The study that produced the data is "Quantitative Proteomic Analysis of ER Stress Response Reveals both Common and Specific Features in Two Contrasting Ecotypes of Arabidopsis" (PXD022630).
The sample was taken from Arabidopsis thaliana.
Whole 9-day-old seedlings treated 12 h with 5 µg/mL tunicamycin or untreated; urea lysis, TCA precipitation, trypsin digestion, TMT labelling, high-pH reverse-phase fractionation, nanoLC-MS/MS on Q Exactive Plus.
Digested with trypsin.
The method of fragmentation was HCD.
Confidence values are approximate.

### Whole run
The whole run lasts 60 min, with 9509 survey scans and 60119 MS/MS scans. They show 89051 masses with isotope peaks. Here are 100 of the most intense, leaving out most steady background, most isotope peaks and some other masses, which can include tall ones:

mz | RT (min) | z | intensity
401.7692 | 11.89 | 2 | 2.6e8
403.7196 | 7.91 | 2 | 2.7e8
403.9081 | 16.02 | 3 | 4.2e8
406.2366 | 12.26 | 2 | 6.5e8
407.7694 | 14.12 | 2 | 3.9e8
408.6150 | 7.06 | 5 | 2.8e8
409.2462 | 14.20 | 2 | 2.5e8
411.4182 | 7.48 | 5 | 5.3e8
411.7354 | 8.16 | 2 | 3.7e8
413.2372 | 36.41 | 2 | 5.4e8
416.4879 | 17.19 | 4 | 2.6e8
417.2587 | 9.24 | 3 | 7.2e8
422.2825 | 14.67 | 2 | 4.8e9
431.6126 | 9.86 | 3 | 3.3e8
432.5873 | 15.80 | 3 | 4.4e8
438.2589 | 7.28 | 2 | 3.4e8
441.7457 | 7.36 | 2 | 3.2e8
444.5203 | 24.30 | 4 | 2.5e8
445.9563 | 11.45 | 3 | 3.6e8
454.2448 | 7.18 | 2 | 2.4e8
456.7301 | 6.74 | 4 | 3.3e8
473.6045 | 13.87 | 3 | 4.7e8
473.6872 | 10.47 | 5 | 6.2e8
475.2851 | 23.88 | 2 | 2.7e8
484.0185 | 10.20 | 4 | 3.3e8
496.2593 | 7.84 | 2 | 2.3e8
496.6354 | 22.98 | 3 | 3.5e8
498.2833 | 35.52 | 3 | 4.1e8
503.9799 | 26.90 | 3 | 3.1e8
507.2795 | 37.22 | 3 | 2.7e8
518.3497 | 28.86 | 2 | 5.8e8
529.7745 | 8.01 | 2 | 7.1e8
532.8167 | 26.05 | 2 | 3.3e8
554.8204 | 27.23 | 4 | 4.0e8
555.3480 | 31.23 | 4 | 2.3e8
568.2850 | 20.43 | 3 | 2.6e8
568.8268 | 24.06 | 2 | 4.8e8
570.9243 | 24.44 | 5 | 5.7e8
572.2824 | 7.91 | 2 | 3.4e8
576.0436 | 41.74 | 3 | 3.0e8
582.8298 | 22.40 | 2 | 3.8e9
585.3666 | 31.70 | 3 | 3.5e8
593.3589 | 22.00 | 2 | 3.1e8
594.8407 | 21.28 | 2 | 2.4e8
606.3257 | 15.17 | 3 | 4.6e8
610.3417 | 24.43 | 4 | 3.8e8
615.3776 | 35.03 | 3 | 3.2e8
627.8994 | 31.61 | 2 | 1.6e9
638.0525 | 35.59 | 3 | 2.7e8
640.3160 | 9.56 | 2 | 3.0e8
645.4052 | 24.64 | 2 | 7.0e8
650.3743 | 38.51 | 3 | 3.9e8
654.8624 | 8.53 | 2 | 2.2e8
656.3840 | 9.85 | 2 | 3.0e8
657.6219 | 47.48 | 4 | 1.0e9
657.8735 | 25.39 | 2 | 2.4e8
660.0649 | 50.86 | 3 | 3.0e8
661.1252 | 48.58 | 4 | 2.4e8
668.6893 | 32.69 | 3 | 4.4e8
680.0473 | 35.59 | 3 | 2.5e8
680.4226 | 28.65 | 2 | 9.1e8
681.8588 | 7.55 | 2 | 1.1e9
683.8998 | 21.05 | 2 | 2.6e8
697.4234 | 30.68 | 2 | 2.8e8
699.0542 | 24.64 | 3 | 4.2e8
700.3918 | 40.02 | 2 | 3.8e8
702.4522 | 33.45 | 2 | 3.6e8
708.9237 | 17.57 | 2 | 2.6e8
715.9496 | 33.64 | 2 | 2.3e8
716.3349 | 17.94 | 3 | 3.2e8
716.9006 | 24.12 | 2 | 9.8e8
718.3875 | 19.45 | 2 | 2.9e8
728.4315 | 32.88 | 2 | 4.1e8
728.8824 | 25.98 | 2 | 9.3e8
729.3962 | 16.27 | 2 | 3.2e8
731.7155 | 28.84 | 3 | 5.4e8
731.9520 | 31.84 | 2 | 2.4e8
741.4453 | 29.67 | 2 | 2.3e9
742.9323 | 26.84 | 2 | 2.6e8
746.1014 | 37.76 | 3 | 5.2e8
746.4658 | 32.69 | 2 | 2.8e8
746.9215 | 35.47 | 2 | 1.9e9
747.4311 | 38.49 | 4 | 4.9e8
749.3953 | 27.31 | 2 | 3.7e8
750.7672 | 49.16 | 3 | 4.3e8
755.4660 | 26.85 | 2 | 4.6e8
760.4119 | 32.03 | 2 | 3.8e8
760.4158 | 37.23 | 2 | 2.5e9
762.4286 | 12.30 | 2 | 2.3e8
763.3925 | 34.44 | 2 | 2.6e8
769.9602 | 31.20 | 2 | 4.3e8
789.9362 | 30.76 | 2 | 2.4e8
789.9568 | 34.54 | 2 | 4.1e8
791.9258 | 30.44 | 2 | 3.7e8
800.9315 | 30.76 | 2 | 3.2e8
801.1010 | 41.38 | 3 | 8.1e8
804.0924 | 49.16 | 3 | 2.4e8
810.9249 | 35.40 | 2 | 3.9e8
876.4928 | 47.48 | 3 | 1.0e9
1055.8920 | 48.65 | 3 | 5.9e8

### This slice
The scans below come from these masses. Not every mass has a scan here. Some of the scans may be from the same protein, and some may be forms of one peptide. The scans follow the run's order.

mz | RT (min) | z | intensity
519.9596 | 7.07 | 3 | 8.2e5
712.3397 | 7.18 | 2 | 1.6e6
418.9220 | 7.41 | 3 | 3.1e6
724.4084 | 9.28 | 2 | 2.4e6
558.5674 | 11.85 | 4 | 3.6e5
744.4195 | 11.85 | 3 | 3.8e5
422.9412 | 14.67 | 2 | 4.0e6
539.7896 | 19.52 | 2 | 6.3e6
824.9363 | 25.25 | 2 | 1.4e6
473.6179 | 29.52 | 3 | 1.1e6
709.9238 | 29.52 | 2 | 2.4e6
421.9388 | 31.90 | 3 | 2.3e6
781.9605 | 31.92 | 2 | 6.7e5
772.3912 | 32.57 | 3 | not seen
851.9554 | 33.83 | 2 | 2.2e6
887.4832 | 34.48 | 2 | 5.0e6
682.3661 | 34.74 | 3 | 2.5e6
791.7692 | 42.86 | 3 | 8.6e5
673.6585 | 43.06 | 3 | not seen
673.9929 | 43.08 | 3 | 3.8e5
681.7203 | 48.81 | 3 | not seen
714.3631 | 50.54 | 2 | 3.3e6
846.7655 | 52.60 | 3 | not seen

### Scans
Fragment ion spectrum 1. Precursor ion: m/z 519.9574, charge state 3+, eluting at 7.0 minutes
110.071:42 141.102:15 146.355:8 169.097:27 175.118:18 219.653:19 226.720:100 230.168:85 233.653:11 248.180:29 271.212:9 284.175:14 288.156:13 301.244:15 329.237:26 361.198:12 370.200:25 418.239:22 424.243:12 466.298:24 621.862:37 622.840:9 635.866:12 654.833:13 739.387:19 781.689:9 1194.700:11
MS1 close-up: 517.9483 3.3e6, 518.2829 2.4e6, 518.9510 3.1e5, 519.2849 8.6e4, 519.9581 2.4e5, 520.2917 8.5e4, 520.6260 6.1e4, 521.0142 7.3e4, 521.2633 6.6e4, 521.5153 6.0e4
Fragment ions: y3 +PAT = 288.156 | b1 +[TMT6plex]-V = 329.237 | b2 +H = 466.298 | b2++ = 233.653 | b3++ +T = 284.175 | b5 +GD = 739.387 | b5++ = 370.200 | b8++ +SSK[TMT6plex] = 635.866 | b5-H2O++ = 361.198 | a1 = 301.244 | Imm-H = 110.071 | cleaved tag = 230.168
Assignment: [TMT6plex]-VHTGDSSK[TMT6plex]PAT, 99%
Protein: hypothetical protein (At4g39150, A0A384LIF6)

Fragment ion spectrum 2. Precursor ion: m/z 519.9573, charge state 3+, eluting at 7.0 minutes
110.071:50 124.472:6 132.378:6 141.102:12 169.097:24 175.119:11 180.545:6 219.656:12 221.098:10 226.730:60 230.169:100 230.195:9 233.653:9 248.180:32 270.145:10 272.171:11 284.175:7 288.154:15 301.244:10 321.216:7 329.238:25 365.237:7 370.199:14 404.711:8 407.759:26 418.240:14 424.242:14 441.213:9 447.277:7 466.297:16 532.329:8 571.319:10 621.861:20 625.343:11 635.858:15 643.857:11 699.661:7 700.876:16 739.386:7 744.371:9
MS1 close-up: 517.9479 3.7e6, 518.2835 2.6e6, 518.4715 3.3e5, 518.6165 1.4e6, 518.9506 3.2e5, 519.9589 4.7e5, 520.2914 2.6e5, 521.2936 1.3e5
Same precursor as scan 1 and at about the same time. Shared peaks include scan 1's b1, b2, b2++, b3++, b5, b5++, b8++ and y3.
Fragment ions: y3 +PAT = 288.154 | b1 +[TMT6plex]-V = 329.238 | b2 +H = 466.297 | b2++ = 233.653 | b3++ +T = 284.175 | b5 +GD = 739.386 | b5++ = 370.199 | b8++ +SSK[TMT6plex] = 635.858 | y3-H2O = 270.145 | b6-H2O++ = 404.711 | a1 = 301.244 | int(SSK[TMT6plex]) = 532.329 | Imm-H = 110.071 | cleaved tag = 230.169
Assignment: [TMT6plex]-VHTGDSSK[TMT6plex]PAT, 99%
Protein: hypothetical protein (At4g39150, A0A384LIF6)

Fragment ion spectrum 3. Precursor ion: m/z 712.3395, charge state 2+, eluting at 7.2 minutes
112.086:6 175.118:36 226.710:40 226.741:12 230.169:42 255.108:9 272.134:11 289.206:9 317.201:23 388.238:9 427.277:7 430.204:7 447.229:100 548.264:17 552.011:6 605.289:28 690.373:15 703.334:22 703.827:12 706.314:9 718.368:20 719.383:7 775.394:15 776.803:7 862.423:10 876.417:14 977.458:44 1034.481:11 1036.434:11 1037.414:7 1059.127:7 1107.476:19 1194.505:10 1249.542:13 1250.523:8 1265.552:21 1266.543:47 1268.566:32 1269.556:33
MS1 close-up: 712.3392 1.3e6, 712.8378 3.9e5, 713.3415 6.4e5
Fragment ions: y1 +R = 175.118 | y4 +GTN = 447.229 | y7 +GSD = 706.314 | y9 +GL = 876.417 | y10 +C[Carbamidomethyl] = 1036.434 | y11 +A = 1107.476 | b1 +[TMT6plex]-S = 317.201 | b2 +A = 388.238 | b3 +C[Carbamidomethyl] = 548.264 | b4 +G = 605.289 | b5 +L = 718.368 | b6 +G = 775.394 | b7 +S = 862.423 | b8 +D = 977.458 | b9 +G = 1034.481 | b11 +TN = 1249.542 | y2-NH3 = 272.134 | y4-NH3 = 430.204 | a1 = 289.206 | a5 = 690.373 | precursor-H2O++ = 703.334 | precursor-NH3++ = 703.827 | Imm-R-NH3 = 112.086 | cleaved tag = 230.169 | b5 iso1 = 719.383
Assignment: [TMT6plex]-SAC[Carbamidomethyl]GLGSDGTNR, 99%
Protein: L-arabinokinase (ARA1, O23461)

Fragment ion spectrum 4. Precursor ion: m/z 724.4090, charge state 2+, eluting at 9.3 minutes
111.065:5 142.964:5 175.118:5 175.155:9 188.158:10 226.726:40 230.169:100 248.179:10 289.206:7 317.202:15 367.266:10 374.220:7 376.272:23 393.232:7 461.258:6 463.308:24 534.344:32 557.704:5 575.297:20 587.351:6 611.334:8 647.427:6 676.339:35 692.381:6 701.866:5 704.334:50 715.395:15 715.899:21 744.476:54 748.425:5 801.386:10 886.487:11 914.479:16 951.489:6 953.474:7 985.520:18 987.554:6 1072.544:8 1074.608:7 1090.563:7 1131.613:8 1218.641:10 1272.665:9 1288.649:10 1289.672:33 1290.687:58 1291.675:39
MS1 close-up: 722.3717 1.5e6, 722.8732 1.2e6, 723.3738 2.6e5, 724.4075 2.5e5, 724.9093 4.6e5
Fragment ions: y1 +K[TMT6plex] = 376.272 | y2 +S = 463.308 | y3 +A = 534.344 | y4 +I = 647.427 | y5 +P = 744.476 | y7 +NE = 987.554 | y8 +S = 1074.608 | y9 +G = 1131.613 | b1 +[TMT6plex]-S = 317.202 | b2 +G = 374.220 | b3 +S = 461.258 | b4 +N = 575.297 | b5 +E = 704.334 | b6 +P = 801.386 | b7 +I = 914.479 | b8 +A = 985.520 | b9 +S = 1072.544 | a1 = 289.206 | a5 = 676.339 | a7 = 886.487 | precursor-H2O++ = 715.395 | precursor-NH3++ = 715.899 | cleaved tag = 230.169
Assignment: [TMT6plex]-SGSNEPIASK[TMT6plex], 99%
Protein: Peptidyl-prolyl cis-trans isomerase CYP71 (CYP71, Q8W4D0)

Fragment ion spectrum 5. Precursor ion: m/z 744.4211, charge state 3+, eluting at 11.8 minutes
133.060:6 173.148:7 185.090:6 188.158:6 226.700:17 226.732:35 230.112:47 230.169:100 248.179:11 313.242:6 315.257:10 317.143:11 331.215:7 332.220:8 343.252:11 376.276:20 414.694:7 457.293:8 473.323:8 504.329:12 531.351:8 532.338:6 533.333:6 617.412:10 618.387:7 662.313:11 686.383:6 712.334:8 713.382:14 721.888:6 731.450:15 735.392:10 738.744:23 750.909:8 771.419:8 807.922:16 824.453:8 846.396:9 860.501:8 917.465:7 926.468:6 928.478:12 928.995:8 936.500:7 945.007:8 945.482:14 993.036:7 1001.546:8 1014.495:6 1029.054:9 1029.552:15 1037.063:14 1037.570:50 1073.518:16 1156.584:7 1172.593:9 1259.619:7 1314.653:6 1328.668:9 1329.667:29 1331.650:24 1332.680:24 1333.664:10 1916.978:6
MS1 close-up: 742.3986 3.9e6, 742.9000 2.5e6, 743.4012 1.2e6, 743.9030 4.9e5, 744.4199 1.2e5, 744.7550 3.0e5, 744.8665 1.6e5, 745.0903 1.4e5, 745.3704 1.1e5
Fragment ions: y1 +K[TMT6plex] = 376.276 | y2 +Q = 504.329 | y3 +I = 617.412 | y4 +N = 731.450 | y5 +E = 860.501 | y12++ = 945.007 | b1 +[TMT6plex]-L = 343.252 | b2 +N = 457.293 | b5 +QGE = 771.419 | b8++ +NK[TMT6plex]E = 686.383 | b9++ +E = 750.909 | b10++ +N = 807.922 | b12++ +IQ = 928.478 | y12-NH3++ = 936.500 | a1 = 315.257 | precursor-NH3+++ = 738.744 | cleaved tag = 230.169 | b12++ iso1 = 928.995
Assignment: [TMT6plex]-LNQGENK[TMT6plex]EENIQK[TMT6plex], 99%
Protein: hypothetical protein (At4g39150, A0A384LIF6)

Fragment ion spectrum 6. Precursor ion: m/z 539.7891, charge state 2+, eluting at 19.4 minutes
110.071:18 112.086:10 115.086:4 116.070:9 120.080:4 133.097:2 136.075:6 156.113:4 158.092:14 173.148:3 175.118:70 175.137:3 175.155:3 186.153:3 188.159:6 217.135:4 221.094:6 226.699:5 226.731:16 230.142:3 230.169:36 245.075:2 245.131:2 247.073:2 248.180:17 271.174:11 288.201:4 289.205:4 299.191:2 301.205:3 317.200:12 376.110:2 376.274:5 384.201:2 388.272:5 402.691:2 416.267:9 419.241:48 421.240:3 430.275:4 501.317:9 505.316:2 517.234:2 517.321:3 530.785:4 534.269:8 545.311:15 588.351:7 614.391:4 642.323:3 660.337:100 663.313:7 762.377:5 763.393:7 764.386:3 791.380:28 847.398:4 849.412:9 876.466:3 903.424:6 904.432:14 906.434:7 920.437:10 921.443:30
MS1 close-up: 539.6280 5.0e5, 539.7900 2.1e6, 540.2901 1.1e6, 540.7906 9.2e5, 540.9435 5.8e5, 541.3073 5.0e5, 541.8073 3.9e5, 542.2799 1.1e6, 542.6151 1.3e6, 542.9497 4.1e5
Fragment ions: y1 +R = 175.118 | y2 +L = 288.201 | y3 +M = 419.241 | y4 +D = 534.269 | y5 +E = 663.313 | y6 +V = 762.377 | b1 +[TMT6plex]-S = 317.200 | b2 +V = 416.267 | b3 +E = 545.311 | b4 +D = 660.337 | b5 +M = 791.380 | y1-NH3 = 158.092 | y2-NH3 = 271.174 | y4-NH3 = 517.234 | b4-H2O = 642.323 | a1 = 289.205 | a2 = 388.272 | a3 = 517.321 | precursor-H2O++ = 530.785 | int(ML-CO) = 217.135 | int(ED) = 245.075 | int(ML) = 245.131 | int(DM) = 247.073 | int(EDM) = 376.110 | Imm-R-NH3 = 112.086 | cleaved tag = 230.169
Assignment: [TMT6plex]-SVEDMLR, 99%
Protein: Nucleusenvelope protein (At2g43630, Q8VYY8)

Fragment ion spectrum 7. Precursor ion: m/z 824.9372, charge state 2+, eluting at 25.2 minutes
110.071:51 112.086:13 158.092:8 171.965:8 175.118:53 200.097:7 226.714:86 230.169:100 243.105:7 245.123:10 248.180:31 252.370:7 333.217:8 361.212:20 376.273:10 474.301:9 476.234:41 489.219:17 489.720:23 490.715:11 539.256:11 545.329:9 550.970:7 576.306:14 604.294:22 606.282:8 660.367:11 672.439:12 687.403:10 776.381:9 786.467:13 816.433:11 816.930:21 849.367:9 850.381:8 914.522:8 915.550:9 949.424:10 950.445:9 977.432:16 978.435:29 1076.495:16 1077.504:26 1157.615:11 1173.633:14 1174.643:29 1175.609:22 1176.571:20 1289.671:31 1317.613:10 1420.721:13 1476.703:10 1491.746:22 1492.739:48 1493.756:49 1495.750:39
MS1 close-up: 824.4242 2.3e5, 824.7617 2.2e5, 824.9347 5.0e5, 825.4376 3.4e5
Fragment ions: y1 +R = 175.118 | y4 +IVS = 474.301 | y6 +VV = 672.439 | y8 +NQ = 914.522 | y10 +QM = 1173.633 | b1 +[TMT6plex]-M = 361.212 | b2 +D = 476.234 | b3 +Q = 604.294 | b5 +MN = 849.367 | b6 +Q = 977.432 | b7 +V = 1076.495 | y1-NH3 = 158.092 | y2-NH3 = 245.123 | a1 = 333.217 | a3 = 576.306 | precursor-NH3++ = 816.433 | Imm-R-NH3 = 112.086 | cleaved tag = 230.169 | precursor-NH3++ iso1 = 816.930 | b5 iso1 = 850.381
Assignment: [TMT6plex]-MDQMNQVVIVSR, 99%
Protein: Eukaryotic translation initiation factor 3 subunit M (AT9943_LOCUS19229, A0A7G2F7U5)

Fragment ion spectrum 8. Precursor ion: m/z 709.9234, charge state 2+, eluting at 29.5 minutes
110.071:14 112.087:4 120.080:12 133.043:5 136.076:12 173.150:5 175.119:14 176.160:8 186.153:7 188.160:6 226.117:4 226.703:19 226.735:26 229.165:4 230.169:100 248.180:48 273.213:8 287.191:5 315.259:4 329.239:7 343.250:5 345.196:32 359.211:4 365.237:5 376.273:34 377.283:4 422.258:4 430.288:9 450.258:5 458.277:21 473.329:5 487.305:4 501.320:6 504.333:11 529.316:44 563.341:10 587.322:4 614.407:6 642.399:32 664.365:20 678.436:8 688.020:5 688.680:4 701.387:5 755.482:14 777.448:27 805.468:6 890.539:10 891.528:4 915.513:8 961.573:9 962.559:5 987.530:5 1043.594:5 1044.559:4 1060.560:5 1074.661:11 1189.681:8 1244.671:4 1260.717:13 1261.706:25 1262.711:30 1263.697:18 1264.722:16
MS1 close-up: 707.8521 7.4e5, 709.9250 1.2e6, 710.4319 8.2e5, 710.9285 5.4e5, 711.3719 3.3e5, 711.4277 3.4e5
Fragment ions: y1 +K[TMT6plex] = 376.273 | y2 +Q = 504.333 | y3 +C[Carbamidomethyl] = 664.365 | y4 +L = 777.448 | y5 +I = 890.539 | y6 +A = 961.573 | y7 +L = 1074.661 | b1 +[TMT6plex]-D = 345.196 | b2 +L = 458.277 | b3 +A = 529.316 | b4 +I = 642.399 | b5 +L = 755.482 | b6 +C[Carbamidomethyl] = 915.513 | y2-NH3 = 487.305 | a2 = 430.288 | a3 = 501.320 | a4 = 614.407 | Imm-C(cam) = 133.043 | cleaved tag = 230.169 | y1 iso1 = 377.283 | y5 iso1 = 891.528
Assignment: [TMT6plex]-DLAILC[Carbamidomethyl]QK[TMT6plex], 99%
Protein: L-arabinokinase (ARA1, O23461)

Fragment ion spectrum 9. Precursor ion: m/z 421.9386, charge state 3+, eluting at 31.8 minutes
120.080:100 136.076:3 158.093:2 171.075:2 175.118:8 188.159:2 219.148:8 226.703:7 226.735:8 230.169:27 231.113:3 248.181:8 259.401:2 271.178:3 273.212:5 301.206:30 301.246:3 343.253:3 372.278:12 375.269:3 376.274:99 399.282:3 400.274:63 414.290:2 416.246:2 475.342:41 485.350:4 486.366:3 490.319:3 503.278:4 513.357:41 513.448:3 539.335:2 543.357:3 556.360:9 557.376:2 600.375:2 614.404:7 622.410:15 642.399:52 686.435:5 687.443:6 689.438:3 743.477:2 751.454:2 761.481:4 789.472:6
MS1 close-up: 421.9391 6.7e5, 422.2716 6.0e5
Fragment ions: y1 +K[TMT6plex] = 376.274 | y2 +V = 475.342 | y3 +F = 622.410 | y4 +E = 751.454 | b1 +[TMT6plex]-A = 301.206 | b2 +V = 400.274 | b3 +I = 513.357 | b4 +E = 642.399 | b5 +F = 789.472 | a1 = 273.212 | a2 = 372.278 | a4 = 614.404 | a5 = 761.481 | Imm-F = 120.080 | cleaved tag = 230.169
Assignment: [TMT6plex]-AVIEFVK[TMT6plex], 90%
Protein: Eukaryotic translation initiation factor 3 subunit M (AT9943_LOCUS19229, A0A7G2F7U5)

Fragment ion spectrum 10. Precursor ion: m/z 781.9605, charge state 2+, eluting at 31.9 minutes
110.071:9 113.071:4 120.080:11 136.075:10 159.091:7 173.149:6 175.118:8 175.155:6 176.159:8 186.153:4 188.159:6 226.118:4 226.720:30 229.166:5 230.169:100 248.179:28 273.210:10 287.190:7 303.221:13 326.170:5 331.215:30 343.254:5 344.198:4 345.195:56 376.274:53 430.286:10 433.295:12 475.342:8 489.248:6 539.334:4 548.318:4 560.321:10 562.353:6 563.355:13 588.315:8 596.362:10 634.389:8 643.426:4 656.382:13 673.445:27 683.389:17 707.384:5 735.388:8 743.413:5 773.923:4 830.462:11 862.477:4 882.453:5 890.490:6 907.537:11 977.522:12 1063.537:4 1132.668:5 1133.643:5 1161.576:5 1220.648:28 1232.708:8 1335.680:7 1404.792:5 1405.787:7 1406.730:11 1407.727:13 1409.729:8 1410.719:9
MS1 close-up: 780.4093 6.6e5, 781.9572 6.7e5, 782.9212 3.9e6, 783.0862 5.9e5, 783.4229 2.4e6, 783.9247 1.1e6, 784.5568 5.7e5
Fragment ions: y1 +K[TMT6plex] = 376.274 | y2 +V = 475.342 | y4 +PT = 673.445 | y6 +SF = 907.537 | y9 +PLD = 1232.708 | b1 +[TMT6plex]-T = 331.215 | b4 +PLD = 656.382 | b5 +S = 743.413 | b6 +F = 890.490 | a1 = 303.221 | a6 = 862.477 | int(PLD) = 326.170 | Imm-F = 120.080 | cleaved tag = 230.169
Assignment: [TMT6plex]-TPLDSFPTVK[TMT6plex], 99%
Protein: Protein SWOLLEN 1 (SWO1, F4JP43)

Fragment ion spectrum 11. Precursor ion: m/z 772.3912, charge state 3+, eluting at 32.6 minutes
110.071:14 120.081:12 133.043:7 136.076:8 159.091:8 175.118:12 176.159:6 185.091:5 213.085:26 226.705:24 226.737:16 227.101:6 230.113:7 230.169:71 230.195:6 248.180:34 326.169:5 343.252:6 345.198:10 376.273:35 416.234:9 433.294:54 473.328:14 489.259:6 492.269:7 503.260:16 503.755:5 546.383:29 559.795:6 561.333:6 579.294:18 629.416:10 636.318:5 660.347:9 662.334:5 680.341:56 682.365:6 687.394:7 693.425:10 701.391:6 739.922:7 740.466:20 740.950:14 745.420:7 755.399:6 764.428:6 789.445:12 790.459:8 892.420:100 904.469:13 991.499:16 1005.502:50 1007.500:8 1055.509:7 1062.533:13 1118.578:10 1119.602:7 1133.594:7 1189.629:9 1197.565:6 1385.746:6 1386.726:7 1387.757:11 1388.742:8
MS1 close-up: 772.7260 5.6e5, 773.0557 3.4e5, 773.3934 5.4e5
Fragment ions: y1 +K[TMT6plex] = 376.273 | y2 +G = 433.294 | y3 +L = 546.383 | y4 +M[Oxidation] = 693.425 | y7 +SDC[Carbamidomethyl] = 1055.509 | y9 +AA = 1197.565 | b1 +[TMT6plex]-D = 345.198 | b2 +A = 416.234 | b3 +Y = 579.294 | b4 +T = 680.341 | b6 +PD = 892.420 | b7 +I = 1005.502 | b8 +I = 1118.578 | b9 +A = 1189.629 | y4-CH4SO = 629.416 | y5-CH4SO = 789.445 | y6-CH4SO = 904.469 | y7-CH4SO = 991.499 | y8-CH4SO = 1062.533 | b4-H2O = 662.334 | int(PD-CO) = 185.091 | int(PD) = 213.085 | int(AAS) = 230.113 | int(PDI) = 326.169 | Imm-C(cam) = 133.043 | Imm-Y = 136.076 | cleaved tag = 230.169 | y5-CH4SO iso1 = 790.459
Assignment: [TMT6plex]-DAYTPDIIAASDC[Carbamidomethyl]M[Oxidation]LGK[TMT6plex], 99%
Protein: L-arabinokinase (ARA1, O23461)

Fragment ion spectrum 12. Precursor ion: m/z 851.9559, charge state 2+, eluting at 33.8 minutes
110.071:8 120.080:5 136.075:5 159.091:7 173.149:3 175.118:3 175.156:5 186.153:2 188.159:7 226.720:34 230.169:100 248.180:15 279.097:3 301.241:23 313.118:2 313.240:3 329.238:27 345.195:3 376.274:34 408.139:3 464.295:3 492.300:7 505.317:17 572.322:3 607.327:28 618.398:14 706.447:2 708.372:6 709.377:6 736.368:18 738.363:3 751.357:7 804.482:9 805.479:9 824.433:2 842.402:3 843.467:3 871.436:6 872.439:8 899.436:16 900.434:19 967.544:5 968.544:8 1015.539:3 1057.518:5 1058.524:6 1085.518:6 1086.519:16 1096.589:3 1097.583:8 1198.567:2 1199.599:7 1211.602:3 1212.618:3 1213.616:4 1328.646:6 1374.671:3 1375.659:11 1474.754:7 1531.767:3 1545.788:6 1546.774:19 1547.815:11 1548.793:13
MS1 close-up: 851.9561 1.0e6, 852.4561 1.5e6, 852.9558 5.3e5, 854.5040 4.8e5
Fragment ions: y1 +K[TMT6plex] = 376.274 | y2 +E = 505.317 | y3 +L = 618.398 | y4 +W = 804.482 | y5 +Y = 967.544 | y6 +E = 1096.589 | y7 +D = 1211.602 | y8 +Y = 1374.671 | b1 +[TMT6plex]-V = 329.238 | b2 +Y = 492.300 | b3 +D = 607.327 | b4 +E = 736.368 | b5 +Y = 899.436 | b6 +W = 1085.518 | a1 = 301.241 | a4 = 708.372 | a5 = 871.436 | a6 = 1057.518 | int(YDE) = 408.139 | Imm-Y = 136.075 | Imm-W = 159.091 | cleaved tag = 230.169 | a6 iso1 = 1058.524 | y7 iso1 = 1212.618 | y7 iso2 = 1213.616
Assignment: [TMT6plex]-VYDEYWLEK[TMT6plex], 99%
Protein: Nucleusenvelope protein (At2g43630, Q8VYY8)

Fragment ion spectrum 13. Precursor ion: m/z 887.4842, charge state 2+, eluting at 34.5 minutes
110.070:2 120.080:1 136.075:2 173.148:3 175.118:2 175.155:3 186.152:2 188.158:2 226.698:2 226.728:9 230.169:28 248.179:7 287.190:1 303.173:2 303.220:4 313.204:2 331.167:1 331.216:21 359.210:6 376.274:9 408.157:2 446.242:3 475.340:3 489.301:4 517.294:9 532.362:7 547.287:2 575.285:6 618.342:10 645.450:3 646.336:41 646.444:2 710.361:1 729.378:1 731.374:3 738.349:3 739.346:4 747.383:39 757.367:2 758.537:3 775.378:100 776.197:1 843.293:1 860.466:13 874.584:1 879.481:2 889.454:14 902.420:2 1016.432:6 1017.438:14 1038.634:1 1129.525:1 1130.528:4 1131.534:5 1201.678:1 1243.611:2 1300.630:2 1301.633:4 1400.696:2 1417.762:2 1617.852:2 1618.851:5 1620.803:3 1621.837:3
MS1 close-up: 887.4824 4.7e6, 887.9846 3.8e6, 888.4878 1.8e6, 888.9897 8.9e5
Fragment ions: y1 +K[TMT6plex] = 376.274 | y2 +V = 475.340 | y3 +G = 532.362 | y4 +L = 645.450 | y5 +I = 758.537 | b1 +[TMT6plex]-E = 359.210 | b2 +S = 446.242 | b3 +E = 575.285 | b4 +Y = 738.349 | b6 +YD = 1016.432 | b7 +I = 1129.525 | a1 = 331.216 | a3 = 547.287 | a4 = 710.361 | Imm-Y = 136.075 | cleaved tag = 230.169 | y4 iso1 = 646.444
Assignment: [TMT6plex]-ESEYYDILGVK[TMT6plex], 99%
Protein: hypothetical protein (At4g39150, A0A384LIF6)

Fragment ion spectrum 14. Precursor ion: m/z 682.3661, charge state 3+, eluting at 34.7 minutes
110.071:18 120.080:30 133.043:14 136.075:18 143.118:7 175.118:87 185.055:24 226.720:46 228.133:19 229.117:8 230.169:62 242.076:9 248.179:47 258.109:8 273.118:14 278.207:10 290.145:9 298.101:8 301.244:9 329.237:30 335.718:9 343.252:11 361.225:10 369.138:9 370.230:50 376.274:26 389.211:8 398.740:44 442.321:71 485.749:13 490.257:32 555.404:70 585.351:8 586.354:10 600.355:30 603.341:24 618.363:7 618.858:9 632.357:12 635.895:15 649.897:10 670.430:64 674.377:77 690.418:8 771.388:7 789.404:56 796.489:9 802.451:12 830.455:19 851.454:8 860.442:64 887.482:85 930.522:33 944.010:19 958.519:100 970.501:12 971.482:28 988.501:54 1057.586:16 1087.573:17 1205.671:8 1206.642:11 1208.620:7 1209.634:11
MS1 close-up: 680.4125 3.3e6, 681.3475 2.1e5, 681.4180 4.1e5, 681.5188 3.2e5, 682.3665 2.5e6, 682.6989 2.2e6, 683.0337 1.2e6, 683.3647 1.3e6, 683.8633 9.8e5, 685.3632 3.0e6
Fragment ions: y1 +R = 175.118 | y2 +D = 290.145 | y3 +V = 389.211 | y4 +T = 490.257 | y5 +L = 603.341 | y6 +A = 674.377 | y7 +D = 789.404 | y8 +A = 860.442 | y9 +Q = 988.501 | y10 +V = 1087.573 | b1 +[TMT6plex]-V = 329.237 | b2 +L = 442.321 | b3 +L = 555.404 | b4 +D = 670.430 | b5 +C[Carbamidomethyl] = 830.455 | b6 +G = 887.482 | b7 +A = 958.519 | b8 +V = 1057.586 | y2-NH3 = 273.118 | y7-H2O = 771.388 | y9-NH3 = 971.482 | y9-H2O++ = 485.749 | a1 = 301.244 | a7 = 930.522 | int(VQ) = 228.133 | int(LD) = 229.117 | int(ADA) = 258.109 | Imm-C(cam) = 133.043 | cleaved tag = 230.169
Assignment: [TMT6plex]-VLLDC[Carbamidomethyl]GAVQADALTVDR, 99%
Protein: L-arabinokinase (ARA1, O23461)

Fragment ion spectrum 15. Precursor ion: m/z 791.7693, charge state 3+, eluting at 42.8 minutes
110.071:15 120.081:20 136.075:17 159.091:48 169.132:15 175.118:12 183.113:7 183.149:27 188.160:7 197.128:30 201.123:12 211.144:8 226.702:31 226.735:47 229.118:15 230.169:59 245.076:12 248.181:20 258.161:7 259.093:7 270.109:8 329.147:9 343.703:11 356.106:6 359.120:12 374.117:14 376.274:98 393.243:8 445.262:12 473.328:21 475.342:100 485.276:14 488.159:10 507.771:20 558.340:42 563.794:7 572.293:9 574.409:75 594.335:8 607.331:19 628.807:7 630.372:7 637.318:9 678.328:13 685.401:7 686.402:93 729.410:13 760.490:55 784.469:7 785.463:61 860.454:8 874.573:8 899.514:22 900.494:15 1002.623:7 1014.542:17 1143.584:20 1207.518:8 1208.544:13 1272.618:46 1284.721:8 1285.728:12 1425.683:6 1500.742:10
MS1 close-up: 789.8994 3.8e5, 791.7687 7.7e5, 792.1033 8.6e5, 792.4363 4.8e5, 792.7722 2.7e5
Fragment ions: y1 +K[TMT6plex] = 376.274 | y2 +V = 475.342 | y3 +V = 574.409 | y4 +W = 760.490 | y6 +EL = 1002.623 | b2 +[TMT6plex]-NT = 445.262 | b3 +L = 558.340 | b4 +Q = 686.402 | b5 +V = 785.463 | b6 +N = 899.514 | b7 +D = 1014.542 | b8 +E = 1143.584 | b9 +E = 1272.618 | b11 +VE = 1500.742 | int(EV-CO) = 201.123 | int(EV) = 229.118 | int(DE) = 245.076 | int(EE) = 259.093 | int(VND) = 329.147 | int(DEE-H2O) = 356.106 | int(NDE) = 359.120 | int(DEE) = 374.117 | int(NDEE) = 488.159 | Imm-W = 159.091 | cleaved tag = 230.169
Assignment: [TMT6plex]-NTLQVNDEEVELWVVK[TMT6plex], 99%
Protein: Eukaryotic translation initiation factor 3 subunit M (AT9943_LOCUS19229, A0A7G2F7U5)

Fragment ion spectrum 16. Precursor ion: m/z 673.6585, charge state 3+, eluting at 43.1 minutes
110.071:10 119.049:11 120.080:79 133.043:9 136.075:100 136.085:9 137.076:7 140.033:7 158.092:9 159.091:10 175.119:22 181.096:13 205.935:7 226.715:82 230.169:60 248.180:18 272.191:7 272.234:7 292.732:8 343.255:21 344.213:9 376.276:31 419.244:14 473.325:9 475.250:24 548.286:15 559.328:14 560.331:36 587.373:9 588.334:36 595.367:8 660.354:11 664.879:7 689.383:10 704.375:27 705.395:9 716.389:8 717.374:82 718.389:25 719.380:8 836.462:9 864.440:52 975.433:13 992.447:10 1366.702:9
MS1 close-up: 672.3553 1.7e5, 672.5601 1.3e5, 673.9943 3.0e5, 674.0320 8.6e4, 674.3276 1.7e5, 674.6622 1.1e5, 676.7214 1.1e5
Fragment ions: y1 +R = 175.119 | y3 +MI = 419.244 | y4 +E = 548.286 | y6 +GV = 704.375 | y8 +QC[Carbamidomethyl] = 992.447 | b1 +[TMT6plex]-N = 344.213 | b2 +M = 475.250 | b3 +L = 588.334 | b4 +E = 717.374 | b5 +F = 864.440 | y1-NH3 = 158.092 | y8-NH3 = 975.433 | a3 = 560.331 | a4 = 689.383 | a5 = 836.462 | Imm-F = 120.080 | Imm-C(cam) = 133.043 | Imm-Y = 136.075 | cleaved tag = 230.169 | Imm-Y iso1 = 137.076 | b4 iso1 = 718.389
Assignment: [TMT6plex]-NMLEFYQC[Carbamidomethyl]GVEMIR, 99%
Protein: L-arabinokinase (ARA1, O23461)

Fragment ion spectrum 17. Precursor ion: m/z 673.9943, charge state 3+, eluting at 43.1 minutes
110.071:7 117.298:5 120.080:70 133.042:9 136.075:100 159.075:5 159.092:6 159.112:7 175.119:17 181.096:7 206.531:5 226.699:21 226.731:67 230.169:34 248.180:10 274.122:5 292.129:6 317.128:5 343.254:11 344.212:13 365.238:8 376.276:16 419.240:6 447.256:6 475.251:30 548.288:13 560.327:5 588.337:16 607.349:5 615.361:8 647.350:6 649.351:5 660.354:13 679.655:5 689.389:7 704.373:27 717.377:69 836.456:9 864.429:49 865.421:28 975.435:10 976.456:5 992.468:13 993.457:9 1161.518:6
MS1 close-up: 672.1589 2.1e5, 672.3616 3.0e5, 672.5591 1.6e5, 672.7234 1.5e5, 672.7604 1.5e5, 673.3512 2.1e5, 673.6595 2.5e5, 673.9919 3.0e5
Fragment ions: y1 +R = 175.119 | y3 +MI = 419.240 | y4 +E = 548.288 | y5 +V = 647.350 | y6 +G = 704.373 | y8 +QC[Carbamidomethyl] = 992.468 | b1 +[TMT6plex]-N = 344.212 | b2 +M = 475.251 | b3 +L = 588.337 | b4 +E = 717.377 | b5 +F = 864.429 | y8-NH3 = 975.435 | a2 = 447.256 | a4 = 689.389 | a5 = 836.456 | int(YQ) = 292.129 | int(C[Carbamidomethyl]GV) = 317.128 | Imm-F = 120.080 | Imm-C(cam) = 133.042 | Imm-Y = 136.075 | cleaved tag = 230.169 | b5 iso1 = 865.421 | y8 iso1 = 993.457
Assignment: [TMT6plex]-NMLEFYQC[Carbamidomethyl]GVEMIR at M+1, 99%
Protein: L-arabinokinase (ARA1, O23461)

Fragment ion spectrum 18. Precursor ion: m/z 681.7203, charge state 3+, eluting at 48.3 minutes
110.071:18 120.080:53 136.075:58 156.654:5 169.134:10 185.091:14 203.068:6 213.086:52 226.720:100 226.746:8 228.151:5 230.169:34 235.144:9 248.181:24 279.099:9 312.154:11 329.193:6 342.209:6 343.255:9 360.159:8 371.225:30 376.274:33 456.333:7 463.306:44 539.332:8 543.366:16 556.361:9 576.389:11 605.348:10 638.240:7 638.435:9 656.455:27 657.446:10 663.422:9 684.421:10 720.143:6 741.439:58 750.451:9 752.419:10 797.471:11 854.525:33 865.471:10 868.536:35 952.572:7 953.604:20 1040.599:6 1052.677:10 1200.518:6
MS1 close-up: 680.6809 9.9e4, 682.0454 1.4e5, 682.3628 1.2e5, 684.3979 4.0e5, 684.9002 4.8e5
Fragment ions: y1 +K[TMT6plex] = 376.274 | y2 +S = 463.306 | y3 +I = 576.389 | y4 +S = 663.422 | y5 +S = 750.451 | y6 +D = 865.471 | b1 +[TMT6plex]-L = 343.255 | b2 +L = 456.333 | b3 +S = 543.366 | b4 +L = 656.455 | b6 +PD = 868.536 | b4-H2O = 638.435 | int(PDF) = 360.159 | int(PDFYD) = 638.240 | Imm-F = 120.080 | Imm-Y = 136.075 | cleaved tag = 230.169
Assignment: [TMT6plex]-LLSLPDFYDSSISK[TMT6plex], 90%
Protein: ATPase GET3C (GET3C, Q5XF80)

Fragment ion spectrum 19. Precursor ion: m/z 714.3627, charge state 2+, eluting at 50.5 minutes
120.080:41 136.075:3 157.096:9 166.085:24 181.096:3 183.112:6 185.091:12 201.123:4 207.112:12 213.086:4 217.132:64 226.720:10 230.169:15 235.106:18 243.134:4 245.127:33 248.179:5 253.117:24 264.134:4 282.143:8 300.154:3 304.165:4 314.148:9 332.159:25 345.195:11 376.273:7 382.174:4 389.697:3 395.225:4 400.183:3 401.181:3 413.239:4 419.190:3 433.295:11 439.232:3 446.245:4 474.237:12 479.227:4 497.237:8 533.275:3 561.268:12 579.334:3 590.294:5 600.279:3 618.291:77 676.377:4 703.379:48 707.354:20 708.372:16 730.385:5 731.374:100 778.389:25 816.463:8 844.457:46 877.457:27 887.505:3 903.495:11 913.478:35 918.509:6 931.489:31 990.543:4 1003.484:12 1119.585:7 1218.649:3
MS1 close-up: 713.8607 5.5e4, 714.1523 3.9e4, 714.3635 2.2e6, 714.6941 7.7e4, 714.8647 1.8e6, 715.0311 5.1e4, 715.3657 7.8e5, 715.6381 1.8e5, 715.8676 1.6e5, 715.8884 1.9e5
Fragment ions: y1 +F = 166.085 | y2 +S = 253.117 | y3 +F = 400.183 | y4 +P = 497.237 | b1 +[TMT6plex]-D = 345.195 | b2 +E = 474.237 | b3 +S = 561.268 | b4 +G = 618.291 | b5 +I = 731.374 | b6 +L = 844.457 | b7 +S = 931.489 | y2-H2O = 235.106 | y3-H2O = 382.174 | y4-H2O = 479.227 | b4-H2O = 600.279 | b7-H2O = 913.478 | a2 = 446.245 | a3 = 533.275 | a4 = 590.294 | a5 = 703.379 | a6 = 816.463 | a7 = 903.495 | int(SP-CO) = 157.096 | int(LS-H2O) = 183.112 | int(SP) = 185.091 | int(LS) = 201.123 | int(PF-CO) = 217.132 | int(PF) = 245.127 | int(SPF-H2O) = 314.148 | int(SPF) = 332.159 | int(SPFS) = 419.190 | Imm-F = 120.080 | cleaved tag = 230.169
Assignment: [TMT6plex]-DESGILSPFSF, 99%
Protein: Cinnamyl alcohol dehydrogenase 7 (CAD7, Q02971)

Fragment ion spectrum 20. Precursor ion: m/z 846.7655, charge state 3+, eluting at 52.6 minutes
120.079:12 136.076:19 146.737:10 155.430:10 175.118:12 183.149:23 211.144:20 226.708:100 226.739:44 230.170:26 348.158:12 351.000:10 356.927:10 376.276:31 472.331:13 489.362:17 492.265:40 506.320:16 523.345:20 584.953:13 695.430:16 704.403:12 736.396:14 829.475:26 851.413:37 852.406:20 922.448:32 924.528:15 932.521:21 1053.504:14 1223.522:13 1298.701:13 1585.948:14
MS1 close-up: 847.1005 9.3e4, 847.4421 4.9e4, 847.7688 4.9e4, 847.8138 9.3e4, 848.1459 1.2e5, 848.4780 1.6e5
Fragment ions: y1 +K[TMT6plex] = 376.276 | y2 +F = 523.345 | y4 +AT = 695.430 | y6 +QT = 924.528 | b2 +[TMT6plex]-FD = 492.265 | b4 +PF = 736.396 | b5 +D = 851.413 | b6 +A = 922.448 | b7 +M = 1053.504 | y2-NH3 = 506.320 | Imm-F = 120.079 | Imm-Y = 136.076 | cleaved tag = 230.170 | b5 iso1 = 852.406
Assignment: [TMT6plex]-FDPFDAMSTPLYQTATFK[TMT6plex], 99%
Protein: Cystathionine beta-lyase, chloroplastic (At3g57050, P53780)

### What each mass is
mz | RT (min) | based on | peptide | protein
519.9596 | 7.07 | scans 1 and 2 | [TMT6plex]-VHTGDSSK[TMT6plex]PAT | hypothetical protein (A0A384LIF6)
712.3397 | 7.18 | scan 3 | [TMT6plex]-SAC[Carbamidomethyl]GLGSDGTNR | ARA1
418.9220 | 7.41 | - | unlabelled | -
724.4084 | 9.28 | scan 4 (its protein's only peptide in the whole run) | [TMT6plex]-SGSNEPIASK[TMT6plex] | CYP71 (rests on one peptide)
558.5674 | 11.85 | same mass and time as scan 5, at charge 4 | [TMT6plex]-LNQGENK[TMT6plex]EENIQK[TMT6plex] | hypothetical protein (A0A384LIF6)
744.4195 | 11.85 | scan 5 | [TMT6plex]-LNQGENK[TMT6plex]EENIQK[TMT6plex] | hypothetical protein (A0A384LIF6)
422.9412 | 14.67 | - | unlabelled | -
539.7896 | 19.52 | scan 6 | [TMT6plex]-SVEDMLR | Nucleusenvelope protein (Q8VYY8)
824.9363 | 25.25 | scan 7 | [TMT6plex]-MDQMNQVVIVSR | Eukaryotic translation initiation factor 3 subunit M (A0A7G2F7U5)
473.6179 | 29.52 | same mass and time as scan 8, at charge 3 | [TMT6plex]-DLAILC[Carbamidomethyl]QK[TMT6plex] | ARA1
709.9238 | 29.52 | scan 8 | [TMT6plex]-DLAILC[Carbamidomethyl]QK[TMT6plex] | ARA1
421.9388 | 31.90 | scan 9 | [TMT6plex]-AVIEFVK[TMT6plex] | Eukaryotic translation initiation factor 3 subunit M (A0A7G2F7U5)
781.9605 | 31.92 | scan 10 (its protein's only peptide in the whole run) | [TMT6plex]-TPLDSFPTVK[TMT6plex] | SWO1 (rests on one peptide)
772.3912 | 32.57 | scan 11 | [TMT6plex]-DAYTPDIIAASDC[Carbamidomethyl]M[Oxidation]LGK[TMT6plex] | ARA1
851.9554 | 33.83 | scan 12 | [TMT6plex]-VYDEYWLEK[TMT6plex] | Nucleusenvelope protein (Q8VYY8)
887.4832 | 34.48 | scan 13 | [TMT6plex]-ESEYYDILGVK[TMT6plex] | hypothetical protein (A0A384LIF6)
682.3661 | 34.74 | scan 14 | [TMT6plex]-VLLDC[Carbamidomethyl]GAVQADALTVDR | ARA1
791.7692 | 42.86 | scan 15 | [TMT6plex]-NTLQVNDEEVELWVVK[TMT6plex] | Eukaryotic translation initiation factor 3 subunit M (A0A7G2F7U5)
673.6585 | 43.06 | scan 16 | [TMT6plex]-NMLEFYQC[Carbamidomethyl]GVEMIR | ARA1
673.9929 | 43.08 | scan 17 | [TMT6plex]-NMLEFYQC[Carbamidomethyl]GVEMIR at M+1 | ARA1
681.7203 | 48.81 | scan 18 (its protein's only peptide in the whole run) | [TMT6plex]-LLSLPDFYDSSISK[TMT6plex] | GET3C (rests on one peptide)
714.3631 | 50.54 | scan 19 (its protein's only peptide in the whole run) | [TMT6plex]-DESGILSPFSF | CAD7 (rests on one peptide)
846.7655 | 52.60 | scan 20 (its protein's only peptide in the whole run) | [TMT6plex]-FDPFDAMSTPLYQTATFK[TMT6plex] | At3g57050 (rests on one peptide)

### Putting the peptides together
- Scans 1, 2, 5 and 13: 3 peptides of hypothetical protein (At4g39150, A0A384LIF6). These scans cover residues 4-14, 243-255 and 335-345 of its 345 residues.
- Scans 3, 8, 11, 14, 16 and 17: 5 peptides of L-arabinokinase (ARA1, O23461). These scans cover residues 122-138, 321-337, 369-382, 724-731 and 941-952 of its 1039 residues.
- Scans 6 and 12: 2 peptides of Nucleusenvelope protein (At2g43630, Q8VYY8). These scans cover residues 105-111 and 225-233 of its 274 residues.
- Scans 7, 9 and 15: 3 peptides of Eukaryotic translation initiation factor 3 subunit M (AT9943_LOCUS19229, A0A7G2F7U5). These scans cover residues 236-242, 332-347 and 358-369 of its 919 residues.